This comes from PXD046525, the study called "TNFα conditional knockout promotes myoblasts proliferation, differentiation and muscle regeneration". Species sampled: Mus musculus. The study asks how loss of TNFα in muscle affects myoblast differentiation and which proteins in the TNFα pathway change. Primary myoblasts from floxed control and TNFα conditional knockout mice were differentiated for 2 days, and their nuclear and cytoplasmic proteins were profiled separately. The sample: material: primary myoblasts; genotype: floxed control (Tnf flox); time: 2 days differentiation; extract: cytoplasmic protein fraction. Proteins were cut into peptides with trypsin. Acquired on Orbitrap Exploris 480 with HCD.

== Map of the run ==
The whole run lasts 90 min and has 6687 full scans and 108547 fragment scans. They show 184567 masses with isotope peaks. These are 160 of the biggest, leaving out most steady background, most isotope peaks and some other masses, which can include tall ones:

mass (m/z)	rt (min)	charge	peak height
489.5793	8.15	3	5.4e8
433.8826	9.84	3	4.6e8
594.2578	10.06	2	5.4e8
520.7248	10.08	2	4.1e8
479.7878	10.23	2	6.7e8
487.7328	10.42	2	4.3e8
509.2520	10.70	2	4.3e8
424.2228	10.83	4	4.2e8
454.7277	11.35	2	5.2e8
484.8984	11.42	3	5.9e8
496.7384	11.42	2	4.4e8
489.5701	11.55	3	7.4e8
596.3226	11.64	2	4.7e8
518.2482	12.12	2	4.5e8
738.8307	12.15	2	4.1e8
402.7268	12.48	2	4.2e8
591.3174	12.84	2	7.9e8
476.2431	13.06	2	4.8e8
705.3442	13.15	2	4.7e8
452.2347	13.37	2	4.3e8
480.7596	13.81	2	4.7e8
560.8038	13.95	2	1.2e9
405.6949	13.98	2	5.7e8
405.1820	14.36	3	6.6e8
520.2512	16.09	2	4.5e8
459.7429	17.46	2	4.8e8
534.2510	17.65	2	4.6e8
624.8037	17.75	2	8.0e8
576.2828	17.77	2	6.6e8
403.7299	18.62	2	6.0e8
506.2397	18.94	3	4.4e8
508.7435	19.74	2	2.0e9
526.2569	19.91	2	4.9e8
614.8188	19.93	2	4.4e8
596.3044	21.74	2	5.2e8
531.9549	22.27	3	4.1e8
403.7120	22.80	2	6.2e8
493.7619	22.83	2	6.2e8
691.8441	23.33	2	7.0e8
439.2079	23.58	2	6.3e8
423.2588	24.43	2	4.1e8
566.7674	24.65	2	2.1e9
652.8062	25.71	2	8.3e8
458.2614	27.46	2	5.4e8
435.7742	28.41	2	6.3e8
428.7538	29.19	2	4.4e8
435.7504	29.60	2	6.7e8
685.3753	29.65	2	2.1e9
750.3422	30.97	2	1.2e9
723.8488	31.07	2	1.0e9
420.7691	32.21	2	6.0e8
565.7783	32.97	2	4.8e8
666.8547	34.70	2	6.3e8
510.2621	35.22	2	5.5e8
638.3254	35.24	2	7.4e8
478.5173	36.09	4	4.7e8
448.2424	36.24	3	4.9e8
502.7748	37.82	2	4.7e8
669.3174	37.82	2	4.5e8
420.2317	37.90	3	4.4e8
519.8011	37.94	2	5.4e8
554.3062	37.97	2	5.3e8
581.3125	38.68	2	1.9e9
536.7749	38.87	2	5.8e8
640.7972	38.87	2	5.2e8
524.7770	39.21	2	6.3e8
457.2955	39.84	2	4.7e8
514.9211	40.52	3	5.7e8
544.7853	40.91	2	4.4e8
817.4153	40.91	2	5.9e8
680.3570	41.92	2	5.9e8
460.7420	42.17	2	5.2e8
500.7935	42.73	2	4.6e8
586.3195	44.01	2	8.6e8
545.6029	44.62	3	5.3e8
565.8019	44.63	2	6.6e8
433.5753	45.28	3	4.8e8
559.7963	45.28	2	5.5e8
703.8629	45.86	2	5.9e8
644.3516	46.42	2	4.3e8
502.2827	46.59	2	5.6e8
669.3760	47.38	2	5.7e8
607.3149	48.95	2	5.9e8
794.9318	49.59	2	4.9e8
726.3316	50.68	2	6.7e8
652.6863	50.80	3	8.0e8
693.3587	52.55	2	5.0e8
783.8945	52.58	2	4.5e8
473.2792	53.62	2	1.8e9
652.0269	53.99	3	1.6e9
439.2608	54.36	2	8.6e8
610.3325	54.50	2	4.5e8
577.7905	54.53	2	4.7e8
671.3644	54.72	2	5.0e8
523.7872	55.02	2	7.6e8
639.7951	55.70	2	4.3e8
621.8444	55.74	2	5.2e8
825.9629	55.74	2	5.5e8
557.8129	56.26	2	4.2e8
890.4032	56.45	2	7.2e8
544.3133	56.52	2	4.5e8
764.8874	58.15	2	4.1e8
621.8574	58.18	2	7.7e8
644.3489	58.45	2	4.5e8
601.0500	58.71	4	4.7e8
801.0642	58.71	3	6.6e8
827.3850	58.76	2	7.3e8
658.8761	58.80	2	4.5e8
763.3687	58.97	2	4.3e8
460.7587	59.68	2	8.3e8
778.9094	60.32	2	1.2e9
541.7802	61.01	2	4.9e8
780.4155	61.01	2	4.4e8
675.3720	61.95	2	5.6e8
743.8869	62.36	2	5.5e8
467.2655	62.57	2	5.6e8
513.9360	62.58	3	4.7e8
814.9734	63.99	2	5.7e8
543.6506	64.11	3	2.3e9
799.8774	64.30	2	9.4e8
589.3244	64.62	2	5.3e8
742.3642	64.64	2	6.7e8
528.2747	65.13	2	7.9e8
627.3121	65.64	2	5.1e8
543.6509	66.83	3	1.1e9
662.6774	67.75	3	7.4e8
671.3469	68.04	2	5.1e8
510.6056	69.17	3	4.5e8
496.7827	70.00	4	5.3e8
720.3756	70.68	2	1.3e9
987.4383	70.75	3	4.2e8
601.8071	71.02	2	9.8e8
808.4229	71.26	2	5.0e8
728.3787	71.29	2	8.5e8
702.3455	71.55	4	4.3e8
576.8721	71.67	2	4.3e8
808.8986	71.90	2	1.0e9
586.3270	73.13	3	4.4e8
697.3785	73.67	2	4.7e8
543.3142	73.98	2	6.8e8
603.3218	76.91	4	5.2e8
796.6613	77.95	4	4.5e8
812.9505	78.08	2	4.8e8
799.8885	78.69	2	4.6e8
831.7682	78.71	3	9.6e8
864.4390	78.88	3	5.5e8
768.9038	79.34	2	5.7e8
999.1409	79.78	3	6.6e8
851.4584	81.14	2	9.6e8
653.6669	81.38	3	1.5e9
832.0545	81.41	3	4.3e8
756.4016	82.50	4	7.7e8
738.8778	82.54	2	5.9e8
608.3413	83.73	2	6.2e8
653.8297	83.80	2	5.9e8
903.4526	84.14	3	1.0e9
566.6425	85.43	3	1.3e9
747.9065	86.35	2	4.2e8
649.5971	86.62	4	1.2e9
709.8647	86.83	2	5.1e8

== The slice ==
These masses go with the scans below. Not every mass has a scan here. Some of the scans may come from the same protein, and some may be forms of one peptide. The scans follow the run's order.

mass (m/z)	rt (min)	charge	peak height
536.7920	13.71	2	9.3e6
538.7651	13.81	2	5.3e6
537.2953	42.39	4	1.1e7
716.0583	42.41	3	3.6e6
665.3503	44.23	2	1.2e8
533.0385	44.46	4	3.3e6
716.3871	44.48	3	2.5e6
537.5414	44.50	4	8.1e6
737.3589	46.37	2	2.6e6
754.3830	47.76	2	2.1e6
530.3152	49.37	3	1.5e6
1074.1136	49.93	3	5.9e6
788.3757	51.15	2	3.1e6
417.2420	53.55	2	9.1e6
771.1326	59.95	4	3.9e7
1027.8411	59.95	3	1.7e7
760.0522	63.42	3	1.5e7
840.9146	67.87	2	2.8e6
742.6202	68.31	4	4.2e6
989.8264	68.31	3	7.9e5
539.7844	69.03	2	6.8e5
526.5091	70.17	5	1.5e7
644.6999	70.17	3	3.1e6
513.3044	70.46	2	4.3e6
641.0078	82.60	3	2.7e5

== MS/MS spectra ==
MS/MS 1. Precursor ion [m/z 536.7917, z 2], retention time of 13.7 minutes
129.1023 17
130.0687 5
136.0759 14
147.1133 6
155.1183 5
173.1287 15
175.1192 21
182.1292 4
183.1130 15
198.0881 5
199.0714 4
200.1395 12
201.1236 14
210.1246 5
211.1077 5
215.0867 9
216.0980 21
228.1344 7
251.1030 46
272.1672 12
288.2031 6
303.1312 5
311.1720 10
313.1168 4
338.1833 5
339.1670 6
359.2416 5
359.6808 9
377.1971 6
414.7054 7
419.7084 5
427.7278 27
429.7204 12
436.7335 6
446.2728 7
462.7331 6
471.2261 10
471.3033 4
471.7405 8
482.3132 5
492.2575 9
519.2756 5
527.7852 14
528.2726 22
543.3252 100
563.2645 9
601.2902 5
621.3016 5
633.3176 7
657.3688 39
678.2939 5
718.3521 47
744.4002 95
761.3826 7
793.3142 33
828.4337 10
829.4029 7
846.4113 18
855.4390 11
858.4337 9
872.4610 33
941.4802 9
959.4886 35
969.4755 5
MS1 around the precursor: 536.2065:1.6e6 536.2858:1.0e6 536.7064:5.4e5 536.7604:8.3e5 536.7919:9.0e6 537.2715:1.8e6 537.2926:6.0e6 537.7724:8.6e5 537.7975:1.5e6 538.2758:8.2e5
Explained peaks: y1 175.1192 | y2 288.2031 | y3 359.2416 | y4 446.2728 | y5 543.3252 | y5 2+ 272.1672 | y6 657.3688 | y7 744.4002 | y8 872.4610 | y8 2+ 436.7335 | y9 959.4886 | b2 201.1236 | y8-NH3 855.4390 | y8-H2O 2+ 427.7278 | y9-H2O 941.4802 | y9-NH3 2+ 471.7405 | b2-H2O 183.1130 | b3-H2O 311.1720 | a2 173.1287 | prec-H2O 2+ 527.7852 | prec-NH3 2+ 528.2726 | internal SQ-H2O 198.0881 | internal SQ 216.0980 | internal SQS 303.1312
Putative IDs:
1. LSQSNPSALR, probability 99%
From: Transitional endoplasmic reticulum ATPase (Vcp, Q01853)

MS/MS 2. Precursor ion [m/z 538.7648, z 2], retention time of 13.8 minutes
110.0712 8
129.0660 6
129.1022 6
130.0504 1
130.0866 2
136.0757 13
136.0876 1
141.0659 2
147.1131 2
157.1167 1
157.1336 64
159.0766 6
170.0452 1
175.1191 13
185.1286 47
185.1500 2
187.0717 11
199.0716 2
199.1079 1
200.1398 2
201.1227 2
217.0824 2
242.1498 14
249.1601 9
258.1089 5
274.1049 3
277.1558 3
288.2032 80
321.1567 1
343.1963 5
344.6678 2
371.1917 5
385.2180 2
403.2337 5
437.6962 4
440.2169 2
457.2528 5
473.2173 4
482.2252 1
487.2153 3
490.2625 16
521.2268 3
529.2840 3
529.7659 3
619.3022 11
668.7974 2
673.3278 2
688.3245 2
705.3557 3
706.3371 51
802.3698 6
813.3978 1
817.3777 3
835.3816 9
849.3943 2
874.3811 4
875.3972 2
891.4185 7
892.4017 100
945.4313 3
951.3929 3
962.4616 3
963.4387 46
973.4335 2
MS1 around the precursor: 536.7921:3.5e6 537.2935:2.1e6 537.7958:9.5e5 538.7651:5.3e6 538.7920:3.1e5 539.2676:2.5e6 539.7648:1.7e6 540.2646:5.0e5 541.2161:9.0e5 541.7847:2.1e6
Explained peaks: y1 175.1191 | y2 288.2032 | y3 403.2337 | y4 490.2625 | y5 619.3022 | y6 706.3371 | y7 835.3816 | y8 892.4017 | y9 963.4387 | y9 2+ 482.2252 | b2 185.1286 | b3 242.1498 | b4 371.1917 | y3-H2O 385.2180 | y6-H2O 688.3245 | y6-H2O 2+ 344.6678 | y8-H2O 2+ 437.6962 | y9-H2O 945.4313 | y9-H2O 2+ 473.2173 | b5-H2O 440.2169 | a2 157.1336 | a4 343.1963 | internal AG 129.0660 | internal GE-CO 159.0766 | internal GE 187.0717 | internal ES-H2O 199.0716 | internal ES 217.0824 | internal AGE 258.1089 | internal GES 274.1049
Putative IDs:
1. LAGESESN(+0.98)LR, probability 99%
From: Transitional endoplasmic reticulum ATPase (Vcp, Q01853)

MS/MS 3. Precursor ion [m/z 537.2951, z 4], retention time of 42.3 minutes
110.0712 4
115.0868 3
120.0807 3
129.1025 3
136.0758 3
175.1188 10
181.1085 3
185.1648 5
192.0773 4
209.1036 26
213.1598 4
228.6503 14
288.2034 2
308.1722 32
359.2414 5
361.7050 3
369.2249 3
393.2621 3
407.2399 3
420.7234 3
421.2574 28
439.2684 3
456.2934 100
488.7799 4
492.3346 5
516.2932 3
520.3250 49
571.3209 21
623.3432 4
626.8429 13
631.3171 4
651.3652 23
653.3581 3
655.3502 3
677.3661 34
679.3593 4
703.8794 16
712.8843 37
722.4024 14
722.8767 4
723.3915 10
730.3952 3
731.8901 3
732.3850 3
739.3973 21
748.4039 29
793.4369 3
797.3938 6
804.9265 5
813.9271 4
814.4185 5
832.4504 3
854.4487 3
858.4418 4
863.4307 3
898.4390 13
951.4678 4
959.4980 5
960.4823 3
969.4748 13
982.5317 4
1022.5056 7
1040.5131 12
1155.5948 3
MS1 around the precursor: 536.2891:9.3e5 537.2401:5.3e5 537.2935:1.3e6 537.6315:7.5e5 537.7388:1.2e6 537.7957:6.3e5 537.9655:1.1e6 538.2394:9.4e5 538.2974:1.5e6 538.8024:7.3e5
Explained peaks: y1 175.1188 | y2 288.2034 | y3 359.2414 | y4 456.2934 | y4 2+ 228.6503 | y5 571.3209 | y9 982.5317 | y11 2+ 626.8429 | y12 2+ 677.3661 | y13 2+ 712.8843 | y14 2+ 748.4039 | y15 2+ 813.9271 | b2 209.1036 | b3 308.1722 | b4 421.2574 | b5 520.3250 | b6 651.3652 | b7 722.4024 | b7 2+ 361.7050 | b8 793.4369 | b14 2+ 731.8901 | y4-NH3 439.2684 | y13-H2O 2+ 703.8794 | y14-H2O 2+ 739.3973 | y16-H2O 2+ 854.4487 | b13-H2O 2+ 679.3593 | b14-H2O 2+ 722.8767 | a2 181.1085 | a4 393.2621 | internal VI-CO 185.1648 | internal VI 213.1598 | H immonium 110.0712 | b14 2+ M+1 732.3850
Putative IDs:
1. AHVIVMAATNRPNSIDPALR, probability 99%
From: Transitional endoplasmic reticulum ATPase (Vcp, Q01853)

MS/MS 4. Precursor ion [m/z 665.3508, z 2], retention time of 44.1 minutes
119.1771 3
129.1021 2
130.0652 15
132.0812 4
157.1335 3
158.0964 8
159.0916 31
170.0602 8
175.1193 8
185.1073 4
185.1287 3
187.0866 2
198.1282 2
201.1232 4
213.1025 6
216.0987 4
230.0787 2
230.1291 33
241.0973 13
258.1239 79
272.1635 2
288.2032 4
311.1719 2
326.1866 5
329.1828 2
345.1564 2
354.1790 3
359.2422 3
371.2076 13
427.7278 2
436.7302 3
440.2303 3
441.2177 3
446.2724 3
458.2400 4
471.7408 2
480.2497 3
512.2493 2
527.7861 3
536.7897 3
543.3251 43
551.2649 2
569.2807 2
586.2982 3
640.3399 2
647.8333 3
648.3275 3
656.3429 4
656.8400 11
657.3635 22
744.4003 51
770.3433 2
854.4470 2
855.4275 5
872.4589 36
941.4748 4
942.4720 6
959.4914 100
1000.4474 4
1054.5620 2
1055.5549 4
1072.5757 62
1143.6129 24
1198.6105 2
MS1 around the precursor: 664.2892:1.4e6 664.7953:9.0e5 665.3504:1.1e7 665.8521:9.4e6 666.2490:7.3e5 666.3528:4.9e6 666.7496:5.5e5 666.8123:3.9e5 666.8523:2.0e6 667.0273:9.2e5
Against scan 1, this peptide measures about 257.12 Da heavier. The peaks in common include scan 1's y3, y4, y5, y6, y7, y8, y8 2+ and y9. Moved by the same mass: that scan's b2 to 458.2400 (b4 here).
Explained peaks: y1 175.1193 | y2 288.2032 | y3 359.2422 | y4 446.2724 | y5 543.3251 | y6 657.3635 | y7 744.4003 | y8 872.4589 | y8 2+ 436.7302 | y9 959.4914 | y9 2+ 480.2497 | y10 1072.5757 | y10 2+ 536.7897 | y11 1143.6129 | b2 258.1239 | b3 371.2076 | b4 458.2400 | b5 586.2982 | y6-NH3 640.3399 | y8-H2O 854.4470 | y8-NH3 855.4275 | y8-H2O 2+ 427.7278 | y9-H2O 941.4748 | y9-NH3 942.4720 | y9-NH3 2+ 471.7408 | y10-H2O 1054.5620 | y10-NH3 1055.5549 | y10-H2O 2+ 527.7861 | b4-H2O 440.2303 | b7-NH3 770.3433 | a2 230.1291 | prec-H2O 2+ 656.3429 | prec-NH3 2+ 656.8400 | internal AL-CO 157.1335 | internal AL 185.1287 | internal LS 201.1232 | internal SQ 216.0987 | internal LSQ-H2O 311.1719 | internal LSQ 329.1828 | W immonium 159.0916
Putative IDs:
1. WALSQSNPSALR, probability 99%
From: Transitional endoplasmic reticulum ATPase (Vcp, Q01853)

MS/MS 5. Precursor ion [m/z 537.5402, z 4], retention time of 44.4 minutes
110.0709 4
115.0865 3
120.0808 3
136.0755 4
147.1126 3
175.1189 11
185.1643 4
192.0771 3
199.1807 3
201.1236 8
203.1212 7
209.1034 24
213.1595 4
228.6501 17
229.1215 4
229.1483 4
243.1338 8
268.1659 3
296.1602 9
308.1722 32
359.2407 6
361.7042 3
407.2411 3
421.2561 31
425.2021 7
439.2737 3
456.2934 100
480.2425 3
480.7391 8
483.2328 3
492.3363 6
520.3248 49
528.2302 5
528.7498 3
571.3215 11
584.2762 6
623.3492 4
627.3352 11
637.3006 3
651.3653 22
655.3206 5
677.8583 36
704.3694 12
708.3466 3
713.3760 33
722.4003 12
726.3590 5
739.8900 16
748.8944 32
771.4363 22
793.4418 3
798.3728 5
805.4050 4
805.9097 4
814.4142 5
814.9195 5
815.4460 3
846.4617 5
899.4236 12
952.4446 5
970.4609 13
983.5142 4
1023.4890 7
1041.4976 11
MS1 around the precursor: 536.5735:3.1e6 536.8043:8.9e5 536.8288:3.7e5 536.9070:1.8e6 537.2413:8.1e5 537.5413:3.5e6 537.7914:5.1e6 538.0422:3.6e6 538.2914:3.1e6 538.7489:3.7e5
Against scan 3, this peptide measures about 0.98 Da heavier. The peaks in common include that scan's b7, b7 2+, b8, y1, y3, y4, y4 2+ and y5. Moved by the same mass, divided by the ion's charge: scan 3's y9 to 983.5142, y11 2+ to 627.3352, y12 2+ to 677.8583, y13 2+ to 713.3760, y14 2+ to 748.8944.
Explained peaks: y1 175.1189 | y3 359.2407 | y4 456.2934 | y4 2+ 228.6501 | y5 571.3215 | y7 771.4363 | y9 983.5142 | y11 2+ 627.3352 | y12 2+ 677.8583 | y13 2+ 713.3760 | y14 2+ 748.8944 | y15 2+ 814.4142 | b2 209.1034 | b3 308.1722 | b4 421.2561 | b5 520.3248 | b6 651.3653 | b7 722.4003 | b7 2+ 361.7042 | b8 793.4418 | y13-H2O 2+ 704.3694 | y14-H2O 2+ 739.8900 | y15-H2O 2+ 805.4050 | y15-NH3 2+ 805.9097 | internal VI-CO 185.1643 | internal SI 201.1236 | internal VI 213.1595 | internal NRPN(+0.98) 483.2328 | internal PN(+0.98)SID 528.2302 | H immonium 110.0709 | y15 2+ M+1 814.9195
Putative IDs:
1. AHVIVMAATNRPN(+0.98)SIDPALR, probability 90%
2. AHVIVMAATN(+0.98)RPNSIDPALR, probability 5%
From: Transitional endoplasmic reticulum ATPase (Vcp, Q01853)

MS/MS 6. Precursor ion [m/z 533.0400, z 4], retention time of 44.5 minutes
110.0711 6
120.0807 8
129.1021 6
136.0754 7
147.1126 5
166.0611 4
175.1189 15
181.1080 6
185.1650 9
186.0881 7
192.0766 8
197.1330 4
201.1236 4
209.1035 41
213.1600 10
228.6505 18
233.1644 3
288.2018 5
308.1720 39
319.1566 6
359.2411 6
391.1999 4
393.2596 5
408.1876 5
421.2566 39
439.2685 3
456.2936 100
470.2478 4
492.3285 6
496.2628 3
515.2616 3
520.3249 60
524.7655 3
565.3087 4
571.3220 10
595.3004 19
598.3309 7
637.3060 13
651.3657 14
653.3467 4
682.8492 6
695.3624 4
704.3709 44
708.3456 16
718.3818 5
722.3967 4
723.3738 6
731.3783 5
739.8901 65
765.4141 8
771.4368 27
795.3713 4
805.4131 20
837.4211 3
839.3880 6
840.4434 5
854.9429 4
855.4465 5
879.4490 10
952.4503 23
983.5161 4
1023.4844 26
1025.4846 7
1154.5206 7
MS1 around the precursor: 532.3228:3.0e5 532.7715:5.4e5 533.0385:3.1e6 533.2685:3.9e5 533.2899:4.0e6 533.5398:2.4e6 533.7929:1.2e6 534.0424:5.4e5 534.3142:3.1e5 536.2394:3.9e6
Explained peaks: y1 175.1189 | y2 288.2018 | y3 359.2411 | y4 456.2936 | y4 2+ 228.6505 | y5 571.3220 | y7 771.4368 | y13 2+ 704.3709 | y14 2+ 739.8901 | y15 2+ 805.4131 | y16 2+ 854.9429 | b2 209.1035 | b3 308.1720 | b4 421.2566 | b5 520.3249 | b6 651.3657 | b7 722.3967 | b14 2+ 723.3738 | b16 2+ 837.4211 | y4-NH3 439.2685 | y13-H2O 2+ 695.3624 | y14-NH3 2+ 731.3783 | a2 181.1080 | a4 393.2596 | a5 492.3285 | internal VI-CO 185.1650 | internal SI 201.1236 | internal VI 213.1600 | H immonium 110.0711 | y16 2+ M+1 855.4465
Putative IDs:
1. AHVIVMAATN(-17.03)RPNSIDPALR, probability 40%
2. AHVIVMAATNRPN(-17.03)SIDPALR, probability 35%
From: Transitional endoplasmic reticulum ATPase (Vcp, Q01853), if the peptide is right

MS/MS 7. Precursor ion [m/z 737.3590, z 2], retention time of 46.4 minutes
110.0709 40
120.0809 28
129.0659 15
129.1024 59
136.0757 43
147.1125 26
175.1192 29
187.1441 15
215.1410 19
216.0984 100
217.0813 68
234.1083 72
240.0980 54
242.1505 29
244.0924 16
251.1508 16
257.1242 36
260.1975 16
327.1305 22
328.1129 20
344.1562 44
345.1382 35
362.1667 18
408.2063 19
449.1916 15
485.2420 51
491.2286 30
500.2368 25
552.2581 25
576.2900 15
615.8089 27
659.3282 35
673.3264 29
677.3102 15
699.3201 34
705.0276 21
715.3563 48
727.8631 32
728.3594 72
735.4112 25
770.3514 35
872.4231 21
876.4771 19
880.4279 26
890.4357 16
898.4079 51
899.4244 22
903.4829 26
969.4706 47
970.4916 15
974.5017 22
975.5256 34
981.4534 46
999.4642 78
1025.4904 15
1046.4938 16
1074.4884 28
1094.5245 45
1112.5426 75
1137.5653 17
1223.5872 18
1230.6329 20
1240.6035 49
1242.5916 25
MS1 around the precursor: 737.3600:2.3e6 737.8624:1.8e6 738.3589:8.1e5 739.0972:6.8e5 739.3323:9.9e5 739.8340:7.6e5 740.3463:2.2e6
Explained peaks: y2 234.1083 | y3 362.1667 | y5 576.2900 | b4 552.2581 | b5 699.3201 | b6 770.3514 | b7 898.4079 | b8 999.4642 | b8 2+ 500.2368 | b9 1112.5426 | b10 1240.6035 | y2-H2O 216.0984 | y2-NH3 217.0813 | y3-H2O 344.1562 | y3-NH3 345.1382 | b8-H2O 981.4534 | b8-H2O 2+ 491.2286 | b9-H2O 1094.5245 | b10-NH3 1223.5872 | prec-H2O 2+ 728.3594 | internal TL-CO 187.1441 | internal TL 215.1410 | internal LQ 242.1505 | internal QQ 257.1242 | F immonium 120.0809 | Y immonium 136.0757
Putative IDs:
1. KYEMFAQTLQQS, probability 99%
From: Transitional endoplasmic reticulum ATPase (Vcp, Q01853)

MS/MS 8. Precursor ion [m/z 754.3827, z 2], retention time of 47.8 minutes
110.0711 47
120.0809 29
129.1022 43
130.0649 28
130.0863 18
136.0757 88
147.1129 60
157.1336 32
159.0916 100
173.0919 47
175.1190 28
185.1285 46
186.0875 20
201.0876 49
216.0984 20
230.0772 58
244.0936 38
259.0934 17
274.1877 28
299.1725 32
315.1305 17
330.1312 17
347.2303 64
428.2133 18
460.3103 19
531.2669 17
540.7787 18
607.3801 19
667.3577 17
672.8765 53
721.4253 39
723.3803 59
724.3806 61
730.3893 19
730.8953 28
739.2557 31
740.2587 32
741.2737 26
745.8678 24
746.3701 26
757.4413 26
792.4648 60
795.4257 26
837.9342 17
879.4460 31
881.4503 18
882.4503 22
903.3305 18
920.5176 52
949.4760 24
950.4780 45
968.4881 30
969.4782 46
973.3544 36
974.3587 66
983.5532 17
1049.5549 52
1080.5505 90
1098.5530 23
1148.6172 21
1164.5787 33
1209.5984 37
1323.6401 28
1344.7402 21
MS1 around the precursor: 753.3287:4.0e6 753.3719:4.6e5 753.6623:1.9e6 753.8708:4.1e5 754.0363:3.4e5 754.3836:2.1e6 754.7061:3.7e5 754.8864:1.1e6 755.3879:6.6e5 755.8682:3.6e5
Explained peaks: y1 147.1129 | y3 347.2303 | y4 460.3103 | y5 607.3801 | y6 721.4253 | y7 792.4648 | y8 920.5176 | y9 1080.5505 | y9 2+ 540.7787 | y10 1209.5984 | y11 1323.6401 | b2 185.1285 | b3 299.1725 | b4 428.2133 | y1-H2O 129.1022 | y1-NH3 130.0863 | a2 157.1336 | prec-NH3 2+ 745.8678 | internal ANE 315.1305 | F immonium 120.0809 | prec-NH3 2+ M+1 746.3701
Putative IDs:
1. IANEC(+57.02)QANFISIK, probability 99%
From: Transitional endoplasmic reticulum ATPase (Vcp, Q01853)

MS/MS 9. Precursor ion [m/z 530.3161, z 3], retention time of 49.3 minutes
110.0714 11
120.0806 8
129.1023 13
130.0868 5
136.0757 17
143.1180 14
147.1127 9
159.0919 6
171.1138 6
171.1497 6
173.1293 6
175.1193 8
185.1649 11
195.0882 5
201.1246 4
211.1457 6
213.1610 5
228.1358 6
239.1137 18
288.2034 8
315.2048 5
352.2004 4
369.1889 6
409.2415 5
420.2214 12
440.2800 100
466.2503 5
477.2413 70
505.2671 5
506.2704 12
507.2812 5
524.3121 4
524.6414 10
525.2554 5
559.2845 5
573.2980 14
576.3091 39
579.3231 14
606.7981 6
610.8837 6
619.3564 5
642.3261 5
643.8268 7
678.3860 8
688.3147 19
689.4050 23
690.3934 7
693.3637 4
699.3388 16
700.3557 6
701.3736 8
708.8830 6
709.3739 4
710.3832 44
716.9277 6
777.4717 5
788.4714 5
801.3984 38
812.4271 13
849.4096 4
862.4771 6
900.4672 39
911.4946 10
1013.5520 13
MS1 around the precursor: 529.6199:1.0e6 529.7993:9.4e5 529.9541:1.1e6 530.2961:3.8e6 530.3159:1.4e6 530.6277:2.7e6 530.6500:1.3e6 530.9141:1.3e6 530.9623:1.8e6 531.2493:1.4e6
Explained peaks: no ion series assigned
Putative IDs: no peptide assigned

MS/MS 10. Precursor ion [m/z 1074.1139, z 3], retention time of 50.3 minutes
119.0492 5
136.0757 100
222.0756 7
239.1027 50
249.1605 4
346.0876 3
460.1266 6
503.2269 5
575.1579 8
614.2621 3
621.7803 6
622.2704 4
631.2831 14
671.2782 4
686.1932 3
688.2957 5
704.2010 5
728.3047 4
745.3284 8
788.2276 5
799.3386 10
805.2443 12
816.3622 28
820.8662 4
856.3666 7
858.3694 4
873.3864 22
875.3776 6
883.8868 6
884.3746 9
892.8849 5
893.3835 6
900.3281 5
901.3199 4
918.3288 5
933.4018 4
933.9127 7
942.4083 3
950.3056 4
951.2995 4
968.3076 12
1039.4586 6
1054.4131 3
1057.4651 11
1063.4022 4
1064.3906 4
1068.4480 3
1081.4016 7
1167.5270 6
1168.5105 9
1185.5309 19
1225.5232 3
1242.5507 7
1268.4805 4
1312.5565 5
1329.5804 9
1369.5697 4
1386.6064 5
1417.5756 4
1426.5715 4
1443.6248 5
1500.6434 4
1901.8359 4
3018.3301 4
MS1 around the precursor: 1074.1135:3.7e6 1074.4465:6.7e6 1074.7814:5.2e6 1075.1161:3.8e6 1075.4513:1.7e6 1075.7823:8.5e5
Explained peaks: y2 239.1027 | b5 503.2269 | b6 631.2831 | b8 745.3284 | b9 816.3622 | b10 873.3864 | b12 1057.4651 | b13 1185.5309 | b14 1242.5507 | b15 1329.5804 | b16 1386.6064 | b17 1443.6248 | b18 1500.6434 | b23 1901.8359 | b6-NH3 614.2621 | b7-NH3 671.2782 | b8-NH3 728.3047 | b9-NH3 799.3386 | b10-NH3 856.3666 | b12-H2O 1039.4586 | b13-H2O 1167.5270 | b13-NH3 1168.5105 | b14-NH3 1225.5232 | b15-NH3 1312.5565 | b16-NH3 1369.5697 | prec-NH3 3+ 1068.4480 | internal DDD 346.0876 | Y immonium 136.0757
Putative IDs:
1. FPSGNQGGAGPSQGSGGGTGGSVYTEDNDDDLYG, probability 90%
From: Transitional endoplasmic reticulum ATPase (Vcp, Q01853)

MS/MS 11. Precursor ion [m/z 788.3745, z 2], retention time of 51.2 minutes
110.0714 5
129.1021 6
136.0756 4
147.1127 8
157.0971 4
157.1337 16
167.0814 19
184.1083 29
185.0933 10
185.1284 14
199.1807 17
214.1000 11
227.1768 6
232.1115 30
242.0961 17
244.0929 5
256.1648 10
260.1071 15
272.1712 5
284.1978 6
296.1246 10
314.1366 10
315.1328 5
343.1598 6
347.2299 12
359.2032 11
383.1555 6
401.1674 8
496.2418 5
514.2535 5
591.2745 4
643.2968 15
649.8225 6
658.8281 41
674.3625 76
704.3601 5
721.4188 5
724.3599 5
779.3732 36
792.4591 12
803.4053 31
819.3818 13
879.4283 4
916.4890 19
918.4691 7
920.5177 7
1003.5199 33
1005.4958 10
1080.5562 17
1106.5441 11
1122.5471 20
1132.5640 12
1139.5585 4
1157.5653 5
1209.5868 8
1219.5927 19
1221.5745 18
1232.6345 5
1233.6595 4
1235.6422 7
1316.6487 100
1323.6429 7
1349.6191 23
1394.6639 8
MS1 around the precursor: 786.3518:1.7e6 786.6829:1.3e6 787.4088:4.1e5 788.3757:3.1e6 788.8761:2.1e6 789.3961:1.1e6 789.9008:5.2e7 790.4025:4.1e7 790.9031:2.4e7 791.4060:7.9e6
Explained peaks: y2 272.1712 | y3 359.2032 | y6 674.3625 | y7 803.4053 | y8 916.4890 | y9 1003.5199 | y10 1132.5640 | y11 1219.5927 | y12 1316.6487 | y12 2+ 658.8281 | b2 260.1071 | y12-H2O 2+ 649.8225 | b2-H2O 242.0961 | a2 232.1115 | prec-H2O 2+ 779.3732 | internal PS-CO 157.0971 | internal PS-H2O 167.0814 | internal PS 185.0933 | internal PSE-H2O 296.1246 | internal PSE 314.1366 | internal PSES 401.1674 | internal PSESL 514.2535 | internal PSESLE 643.2968
Putative IDs:
1. QMPSESLEPAFSPR, probability 90%
From: BRISC complex subunit Abraxas 2 (Abraxas2, Q3TCJ1)
Probably mixed in: ILGADTSVDLEETGR/2 at m/z 788.40, with b2 227.1768 | b3 284.1978 | y5 591.2745 | y6 704.3601 | y7 819.3818 | y13 1349.6191

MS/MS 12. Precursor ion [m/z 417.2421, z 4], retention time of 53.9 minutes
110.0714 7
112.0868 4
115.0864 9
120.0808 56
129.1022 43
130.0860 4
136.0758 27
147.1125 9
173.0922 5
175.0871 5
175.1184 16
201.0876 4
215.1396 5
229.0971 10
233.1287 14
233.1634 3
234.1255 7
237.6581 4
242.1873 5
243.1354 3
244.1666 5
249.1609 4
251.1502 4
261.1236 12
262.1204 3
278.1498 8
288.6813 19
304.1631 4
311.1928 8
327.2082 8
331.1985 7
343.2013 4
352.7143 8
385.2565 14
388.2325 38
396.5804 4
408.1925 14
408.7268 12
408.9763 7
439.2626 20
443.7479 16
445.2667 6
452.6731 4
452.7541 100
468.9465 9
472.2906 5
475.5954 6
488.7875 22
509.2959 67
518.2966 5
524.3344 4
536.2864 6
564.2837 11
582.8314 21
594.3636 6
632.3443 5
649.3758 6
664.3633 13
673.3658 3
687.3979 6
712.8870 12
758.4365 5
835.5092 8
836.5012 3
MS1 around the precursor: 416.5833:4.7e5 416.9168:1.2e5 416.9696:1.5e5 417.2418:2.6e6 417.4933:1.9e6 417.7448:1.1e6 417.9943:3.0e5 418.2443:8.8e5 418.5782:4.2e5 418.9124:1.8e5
Explained peaks: y1 175.1184 | y3 385.2565 | y5 2+ 352.7143 | y6 2+ 388.2325 | y7 2+ 452.7541 | y8 2+ 509.2959 | y9 2+ 582.8314 | y10 2+ 664.3633 | y11 2+ 712.8870 | y11 3+ 475.5954 | y12 3+ 518.2966 | b2 242.1873 | b5 649.3758 | y4-NH3 524.3344 | y5-NH3 687.3979 | y6-NH3 758.4365 | y7-H2O 2+ 443.7479 | b5-NH3 632.3443 | internal EA-CO 173.0922 | internal EA 201.0876 | internal LE-CO 215.1396 | internal PY-CO 233.1287 | internal LE 243.1354 | internal PY 261.1236 | internal PYF 408.1925 | internal KPYF 536.2864 | R-NH3 immonium 112.0868 | F immonium 120.0808 | Y immonium 136.0758
Putative IDs:
1. LKPYFLEAYRPIR, probability 99%
From: Transitional endoplasmic reticulum ATPase (Vcp, Q01853)

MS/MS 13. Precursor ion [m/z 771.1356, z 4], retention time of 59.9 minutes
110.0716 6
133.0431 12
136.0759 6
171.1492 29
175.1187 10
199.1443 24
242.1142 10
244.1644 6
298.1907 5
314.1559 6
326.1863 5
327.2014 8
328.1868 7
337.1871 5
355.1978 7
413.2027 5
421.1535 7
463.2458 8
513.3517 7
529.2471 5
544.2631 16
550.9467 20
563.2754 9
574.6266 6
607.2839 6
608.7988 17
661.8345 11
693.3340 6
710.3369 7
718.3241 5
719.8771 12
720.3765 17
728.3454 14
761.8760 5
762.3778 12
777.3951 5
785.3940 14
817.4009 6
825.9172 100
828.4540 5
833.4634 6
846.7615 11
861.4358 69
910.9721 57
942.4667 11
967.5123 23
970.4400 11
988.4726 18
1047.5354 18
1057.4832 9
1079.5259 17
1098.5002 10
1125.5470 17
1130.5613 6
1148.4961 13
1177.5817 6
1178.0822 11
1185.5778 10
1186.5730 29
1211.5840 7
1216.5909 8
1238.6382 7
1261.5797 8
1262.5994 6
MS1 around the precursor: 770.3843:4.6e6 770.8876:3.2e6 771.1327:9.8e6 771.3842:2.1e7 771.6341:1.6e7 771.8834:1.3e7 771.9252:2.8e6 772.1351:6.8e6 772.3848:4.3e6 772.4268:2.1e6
Explained peaks: y1 175.1187 | y4 513.3517 | y7 828.4540 | y9 1125.5470 | y9 2+ 563.2754 | y10 1238.6382 | y12 2+ 719.8771 | y13 2+ 777.3951 | y14 2+ 825.9172 | y14 3+ 550.9467 | y15 2+ 861.4358 | y15 3+ 574.6266 | y16 2+ 910.9721 | y17 2+ 967.5123 | y18 2+ 1047.5354 | y20 2+ 1177.5817 | y20 3+ 785.3940 | y22 3+ 846.7615 | b2 199.1443 | b3 328.1868 | b5 544.2631 | b7 728.3454 | b9 988.4726 | b10 1148.4961 | b11 1261.5797 | y14-NH3 2+ 817.4009 | b7-H2O 710.3369 | a2 171.1492 | internal PDTV 413.2027 | internal PYC(+57.02) 421.1535 | internal PSPYC(+57.02)I 718.3241 | H immonium 110.0716 | C(cam) immonium 133.0431 | Y immonium 136.0759 | y12 2+ M+1 720.3765 | y20 2+ M+1 1178.0822
Putative IDs:
1. VVETDPSPYC(+57.02)IVAPDTVIHC(+57.02)EGEPIKR, probability 99%
From: Transitional endoplasmic reticulum ATPase (Vcp, Q01853)

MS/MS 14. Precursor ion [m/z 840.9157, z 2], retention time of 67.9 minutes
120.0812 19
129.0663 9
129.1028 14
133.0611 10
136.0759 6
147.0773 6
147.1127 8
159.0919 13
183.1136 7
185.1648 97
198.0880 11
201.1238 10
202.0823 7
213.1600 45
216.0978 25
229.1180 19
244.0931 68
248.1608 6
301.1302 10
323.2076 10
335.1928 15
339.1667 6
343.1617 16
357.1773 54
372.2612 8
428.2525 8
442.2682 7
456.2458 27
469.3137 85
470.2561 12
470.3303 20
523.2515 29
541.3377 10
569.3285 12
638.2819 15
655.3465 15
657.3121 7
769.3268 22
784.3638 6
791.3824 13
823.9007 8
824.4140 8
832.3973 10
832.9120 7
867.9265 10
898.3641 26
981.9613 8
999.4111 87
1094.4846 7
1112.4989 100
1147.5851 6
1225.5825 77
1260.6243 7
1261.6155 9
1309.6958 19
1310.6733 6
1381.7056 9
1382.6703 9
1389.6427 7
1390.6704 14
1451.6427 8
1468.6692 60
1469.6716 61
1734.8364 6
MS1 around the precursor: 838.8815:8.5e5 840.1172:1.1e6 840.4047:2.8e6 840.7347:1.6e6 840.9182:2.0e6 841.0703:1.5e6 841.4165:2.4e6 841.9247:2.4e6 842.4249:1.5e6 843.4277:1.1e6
Explained peaks: y1 147.1127 | y2 248.1608 | y3 335.1928 | y5 523.2515 | y6 638.2819 | y7 769.3268 | y8 898.3641 | y9 999.4111 | y10 1112.4989 | y11 1225.5825 | y13 1468.6692 | y14 2+ 791.3824 | b2 213.1600 | b4 456.2458 | b5 569.3285 | y1-H2O 129.1028 | y10-H2O 1094.4846 | y13-NH3 1451.6427 | a2 185.1648 | a4 428.2525 | a5 541.3377 | prec-NH3 2+ 832.3973 | internal IN(+0.98)-CO 201.1238 | internal N(+0.98)Q-CO 216.0978 | internal IN(+0.98) 229.1180 | internal N(+0.98)Q 244.0931 | internal IN(+0.98)Q 357.1773 | y13 M+1 1469.6716
Putative IDs:
1. VIN(+0.98)QILTEMDGMSTK, probability 95%
From: Transitional endoplasmic reticulum ATPase (Vcp, Q01853)

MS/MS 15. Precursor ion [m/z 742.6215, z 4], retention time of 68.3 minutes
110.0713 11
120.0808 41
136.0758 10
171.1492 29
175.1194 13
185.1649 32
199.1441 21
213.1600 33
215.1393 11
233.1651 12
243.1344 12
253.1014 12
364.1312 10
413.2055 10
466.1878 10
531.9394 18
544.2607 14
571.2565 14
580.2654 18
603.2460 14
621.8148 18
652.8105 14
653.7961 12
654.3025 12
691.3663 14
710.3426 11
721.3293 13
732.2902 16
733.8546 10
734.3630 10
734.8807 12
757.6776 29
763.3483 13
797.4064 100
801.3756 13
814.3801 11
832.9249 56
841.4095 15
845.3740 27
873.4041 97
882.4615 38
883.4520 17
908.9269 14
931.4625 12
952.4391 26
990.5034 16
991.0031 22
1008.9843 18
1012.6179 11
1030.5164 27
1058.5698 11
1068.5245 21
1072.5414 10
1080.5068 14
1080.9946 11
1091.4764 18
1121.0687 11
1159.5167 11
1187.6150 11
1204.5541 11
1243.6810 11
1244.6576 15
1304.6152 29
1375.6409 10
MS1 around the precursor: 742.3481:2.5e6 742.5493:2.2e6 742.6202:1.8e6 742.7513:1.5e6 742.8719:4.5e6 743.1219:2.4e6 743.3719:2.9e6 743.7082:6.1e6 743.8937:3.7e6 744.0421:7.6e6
Against scan 13, this peptide measures about 114.06 Da lighter. The peaks in common include scan 13's b2, b5 and y1. Moved by the same mass, divided by the ion's charge: scan 13's y18 2+ to 990.5034.
Explained peaks: y1 175.1194 | y8 931.4625 | y9 1068.5245 | y12 2+ 691.3663 | y14 2+ 797.4064 | y14 3+ 531.9394 | y15 2+ 832.9249 | y16 2+ 882.4615 | y18 2+ 990.5034 | b2 199.1441 | b5 544.2607 | b10 1091.4764 | b11 1204.5541 | b7-H2O 710.3426 | a2 171.1492 | internal PYC 364.1312 | internal PDTV 413.2055 | H immonium 110.0713 | Y immonium 136.0758 | y18 2+ M+1 991.0031
Putative IDs:
1. VVETDPSPYCIVAPDTVIHCEGEPIKR, probability 90%
From: Transitional endoplasmic reticulum ATPase (Vcp, Q01853)

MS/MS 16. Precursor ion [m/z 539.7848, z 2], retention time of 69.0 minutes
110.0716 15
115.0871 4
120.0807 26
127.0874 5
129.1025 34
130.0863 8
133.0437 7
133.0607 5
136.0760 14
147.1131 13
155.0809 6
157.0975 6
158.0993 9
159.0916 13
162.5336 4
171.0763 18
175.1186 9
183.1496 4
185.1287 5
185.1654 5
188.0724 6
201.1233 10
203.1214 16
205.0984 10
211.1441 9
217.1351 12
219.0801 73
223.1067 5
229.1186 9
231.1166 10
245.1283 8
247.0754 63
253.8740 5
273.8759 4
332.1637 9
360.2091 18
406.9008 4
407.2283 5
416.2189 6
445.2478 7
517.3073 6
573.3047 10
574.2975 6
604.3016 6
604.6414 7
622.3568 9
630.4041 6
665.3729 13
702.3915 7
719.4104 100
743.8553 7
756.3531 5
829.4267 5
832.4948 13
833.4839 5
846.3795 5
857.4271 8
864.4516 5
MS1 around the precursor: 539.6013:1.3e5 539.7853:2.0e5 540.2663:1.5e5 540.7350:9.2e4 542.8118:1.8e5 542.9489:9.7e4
Explained peaks: y1 147.1131 | y5 622.3568 | y6 719.4104 | y6 2+ 360.2091 | y7 832.4948 | b2 247.0754 | y1-H2O 129.1025 | y1-NH3 130.0863 | a2 219.0801 | a3 332.1637 | internal LP-CO 183.1496 | internal LP 211.1441 | internal LPSF 445.2478 | internal PSFLQ 573.3047 | F immonium 120.0807
Putative IDs:
1. DMLPSFLQK, probability 95%
From: Oxysterol-binding protein-related protein 1 (Osbpl1a, Q91XL9)

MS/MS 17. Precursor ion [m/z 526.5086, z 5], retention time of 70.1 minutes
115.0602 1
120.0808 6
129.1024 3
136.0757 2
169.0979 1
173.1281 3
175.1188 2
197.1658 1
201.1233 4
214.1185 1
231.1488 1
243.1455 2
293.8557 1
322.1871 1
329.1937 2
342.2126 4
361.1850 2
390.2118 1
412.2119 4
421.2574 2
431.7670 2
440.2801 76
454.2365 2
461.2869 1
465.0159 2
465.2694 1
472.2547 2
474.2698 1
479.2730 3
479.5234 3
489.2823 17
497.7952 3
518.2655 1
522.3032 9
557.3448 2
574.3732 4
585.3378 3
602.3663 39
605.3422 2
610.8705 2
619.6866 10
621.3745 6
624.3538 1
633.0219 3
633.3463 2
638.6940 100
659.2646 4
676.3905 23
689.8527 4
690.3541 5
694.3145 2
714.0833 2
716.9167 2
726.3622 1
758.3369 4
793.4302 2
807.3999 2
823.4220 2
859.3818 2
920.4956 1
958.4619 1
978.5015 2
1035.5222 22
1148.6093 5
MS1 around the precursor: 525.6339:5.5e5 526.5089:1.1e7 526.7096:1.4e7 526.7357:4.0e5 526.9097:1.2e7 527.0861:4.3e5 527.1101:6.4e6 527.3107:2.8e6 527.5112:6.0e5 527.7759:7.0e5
Explained peaks: y1 175.1188 | y3 329.1937 | y8 2+ 440.2801 | y8 3+ 293.8557 | y9 2+ 497.7952 | y13 2+ 716.9167 | y17 3+ 619.6866 | y18 3+ 638.6940 | y19 3+ 676.3905 | y20 3+ 714.0833 | b2 243.1455 | b3 342.2126 | b4 489.2823 | b5 602.3663 | y8-NH3 2+ 431.7670 | b4-NH3 472.2547 | b5-NH3 585.3378 | a4 461.2869 | a5 574.3732 | internal PA 169.0979 | internal NV 214.1185 | internal NVF 361.1850 | internal NVFI 474.2698 | F immonium 120.0808
Putative IDs:
1. KNVFIIGAT(-18.01)NRPDIIDPAILRPGR, probability 80%
From: Transitional endoplasmic reticulum ATPase (Vcp, Q01853), if the peptide is right

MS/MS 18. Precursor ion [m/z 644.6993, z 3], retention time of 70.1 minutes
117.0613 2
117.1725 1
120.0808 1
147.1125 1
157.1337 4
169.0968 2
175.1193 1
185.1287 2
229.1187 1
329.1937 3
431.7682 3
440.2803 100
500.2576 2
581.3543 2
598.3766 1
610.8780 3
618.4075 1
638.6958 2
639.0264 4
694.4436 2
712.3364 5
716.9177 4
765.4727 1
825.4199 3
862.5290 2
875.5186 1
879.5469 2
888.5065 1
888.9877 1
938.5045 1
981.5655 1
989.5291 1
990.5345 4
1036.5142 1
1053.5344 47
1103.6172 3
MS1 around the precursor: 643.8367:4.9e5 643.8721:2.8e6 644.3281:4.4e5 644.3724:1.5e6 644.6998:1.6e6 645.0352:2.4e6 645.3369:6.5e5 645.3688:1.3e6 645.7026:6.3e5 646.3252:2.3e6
Explained peaks: y1 175.1193 | y3 329.1937 | y5 598.3766 | y8 879.5469 | y8 2+ 440.2803 | y11 2+ 610.8780 | y13 2+ 716.9177 | b5 500.2576 | b7 712.3364 | b8 825.4199 | b9 938.5045 | b10 1053.5344 | y5-NH3 581.3543 | y7-NH3 765.4727 | y8-NH3 862.5290 | y8-NH3 2+ 431.7682 | b10-NH3 1036.5142 | prec-H2O 3+ 638.6958 | prec-NH3 3+ 639.0264 | internal AI-CO 157.1337 | internal PA 169.0968 | internal AI 185.1287 | internal DI 229.1187
Putative IDs:
1. GATNRPDIIDPAILRPGR, probability 65%
2. GATNRPDLLDPALLRPGR, probability 20%
From: Transitional endoplasmic reticulum ATPase (Vcp, Q01853) (or a close relative)

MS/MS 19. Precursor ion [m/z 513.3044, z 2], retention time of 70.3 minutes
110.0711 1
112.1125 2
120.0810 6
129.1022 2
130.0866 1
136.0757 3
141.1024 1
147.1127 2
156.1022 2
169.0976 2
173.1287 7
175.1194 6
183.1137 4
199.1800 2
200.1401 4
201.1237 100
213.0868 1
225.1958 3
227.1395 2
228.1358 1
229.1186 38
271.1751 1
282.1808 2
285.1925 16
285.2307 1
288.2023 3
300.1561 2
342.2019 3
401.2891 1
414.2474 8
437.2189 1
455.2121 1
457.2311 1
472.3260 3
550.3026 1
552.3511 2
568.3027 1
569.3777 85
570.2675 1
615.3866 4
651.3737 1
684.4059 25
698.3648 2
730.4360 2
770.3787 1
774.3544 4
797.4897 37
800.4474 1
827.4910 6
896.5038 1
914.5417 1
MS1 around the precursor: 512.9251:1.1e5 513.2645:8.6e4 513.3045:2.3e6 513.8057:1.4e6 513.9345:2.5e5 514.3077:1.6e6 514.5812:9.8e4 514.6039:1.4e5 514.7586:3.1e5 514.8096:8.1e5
Explained peaks: y1 175.1194 | y2 288.2023 | y3 401.2891 | y4 472.3260 | y5 569.3777 | y5 2+ 285.1925 | y6 684.4059 | y7 797.4897 | b2 229.1186 | b3 342.2019 | b4 457.2311 | y2-NH3 271.1751 | y5-NH3 552.3511 | a2 201.1237 | internal PA-CO 141.1024 | internal PA 169.0976 | internal DP 213.0868 | internal PAI 282.1808
Putative IDs:
1. DIIDPAILR, probability 60%
2. DILDPALLR, probability 20%
3. DLLDPALLR, probability 20%
From: Transitional endoplasmic reticulum ATPase (Vcp, Q01853) (or a close relative)

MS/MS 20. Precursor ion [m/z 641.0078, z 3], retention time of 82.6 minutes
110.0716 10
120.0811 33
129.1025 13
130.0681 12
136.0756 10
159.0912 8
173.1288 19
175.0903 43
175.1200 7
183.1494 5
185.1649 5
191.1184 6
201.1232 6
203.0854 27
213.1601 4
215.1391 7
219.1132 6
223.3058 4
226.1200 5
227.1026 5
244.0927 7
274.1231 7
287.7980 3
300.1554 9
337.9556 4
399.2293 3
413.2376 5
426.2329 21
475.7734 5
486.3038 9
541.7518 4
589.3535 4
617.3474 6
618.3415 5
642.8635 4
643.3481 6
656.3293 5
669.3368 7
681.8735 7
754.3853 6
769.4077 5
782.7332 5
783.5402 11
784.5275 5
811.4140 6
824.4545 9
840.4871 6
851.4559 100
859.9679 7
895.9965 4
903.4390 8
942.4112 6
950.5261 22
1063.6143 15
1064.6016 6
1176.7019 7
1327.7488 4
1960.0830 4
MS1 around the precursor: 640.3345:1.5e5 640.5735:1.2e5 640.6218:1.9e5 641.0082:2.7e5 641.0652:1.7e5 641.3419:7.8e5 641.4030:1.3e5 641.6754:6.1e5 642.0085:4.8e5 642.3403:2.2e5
Explained peaks: y1 175.1200 | y4 486.3038 | y5 617.3474 | y7 851.4559 | y7 2+ 426.2329 | y8 950.5261 | y8 2+ 475.7734 | y9 1063.6143 | y10 1176.7019 | y12 2+ 681.8735 | y15 2+ 824.4545 | y16 2+ 859.9679 | b2 203.0854 | b3 274.1231 | a2 175.0903 | internal LV-CO 185.1649 | internal LV 213.1601 | internal TI 215.1391 | internal AGD 244.0927 | internal LGE 300.1554 | internal LGEL 413.2376 | H immonium 110.0716
Putative IDs:
1. MAAGDLGELLVPHMPTIR, probability 99%
From: Ubiquitin carboxyl-terminal hydrolase 13 (Usp13, Q5BKP2)

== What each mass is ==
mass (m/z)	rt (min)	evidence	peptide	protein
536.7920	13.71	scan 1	LSQSNPSALR	Vcp
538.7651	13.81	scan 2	LAGESESN(+0.98)LR	Vcp
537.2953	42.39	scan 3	AHVIVMAATNRPNSIDPALR	Vcp
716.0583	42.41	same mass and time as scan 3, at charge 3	AHVIVMAATNRPNSIDPALR	Vcp
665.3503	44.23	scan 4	WALSQSNPSALR	Vcp
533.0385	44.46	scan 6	AHVIVMAATN(-17.03)RPNSIDPALR (only a guess)	Vcp, if the peptide is right
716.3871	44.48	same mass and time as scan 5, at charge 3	AHVIVMAATNRPN(+0.98)SIDPALR (site uncertain)	Vcp
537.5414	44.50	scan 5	AHVIVMAATNRPN(+0.98)SIDPALR (site uncertain)	Vcp
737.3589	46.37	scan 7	KYEMFAQTLQQS	Vcp
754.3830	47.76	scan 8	IANEC(+57.02)QANFISIK	Vcp
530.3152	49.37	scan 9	no label	-
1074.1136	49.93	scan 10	FPSGNQGGAGPSQGSGGGTGGSVYTEDNDDDLYG	Vcp
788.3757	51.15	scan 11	QMPSESLEPAFSPR	Abraxas2
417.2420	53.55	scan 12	LKPYFLEAYRPIR	Vcp
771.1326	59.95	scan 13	VVETDPSPYC(+57.02)IVAPDTVIHC(+57.02)EGEPIKR	Vcp
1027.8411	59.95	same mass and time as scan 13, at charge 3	VVETDPSPYC(+57.02)IVAPDTVIHC(+57.02)EGEPIKR	Vcp
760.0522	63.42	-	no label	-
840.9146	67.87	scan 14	VIN(+0.98)QILTEMDGMSTK	Vcp
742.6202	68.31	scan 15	VVETDPSPYCIVAPDTVIHCEGEPIKR	Vcp
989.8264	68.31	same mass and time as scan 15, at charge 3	VVETDPSPYCIVAPDTVIHCEGEPIKR	Vcp
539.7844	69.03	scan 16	DMLPSFLQK	Osbpl1a
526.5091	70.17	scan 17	KNVFIIGAT(-18.01)NRPDIIDPAILRPGR (uncertain)	Vcp, if the peptide is right
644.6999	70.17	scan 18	GATNRPDIIDPAILRPGR (I or L uncertain)	Vcp (or a close relative)
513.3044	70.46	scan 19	DIIDPAILR (I or L uncertain)	Vcp (or a close relative)
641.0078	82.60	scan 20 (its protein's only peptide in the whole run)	MAAGDLGELLVPHMPTIR	Usp13 (rests on one peptide)

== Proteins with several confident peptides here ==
- Scans 1, 2, 3, 4, 5, 7, 8, 10, 12, 13, 14, 15, 18 and 19: 12 peptides of Transitional endoplasmic reticulum ATPase (Vcp, Q01853). These scans cover residues 135-147, 165-191, 278-287, 339-358, 454-465, 531-543, 600-614, 621-638, 754-765 and 773-806 of its 806 residues. 2 of the peptides could also come from a close relative. Scans 6 and 17 may belong here too.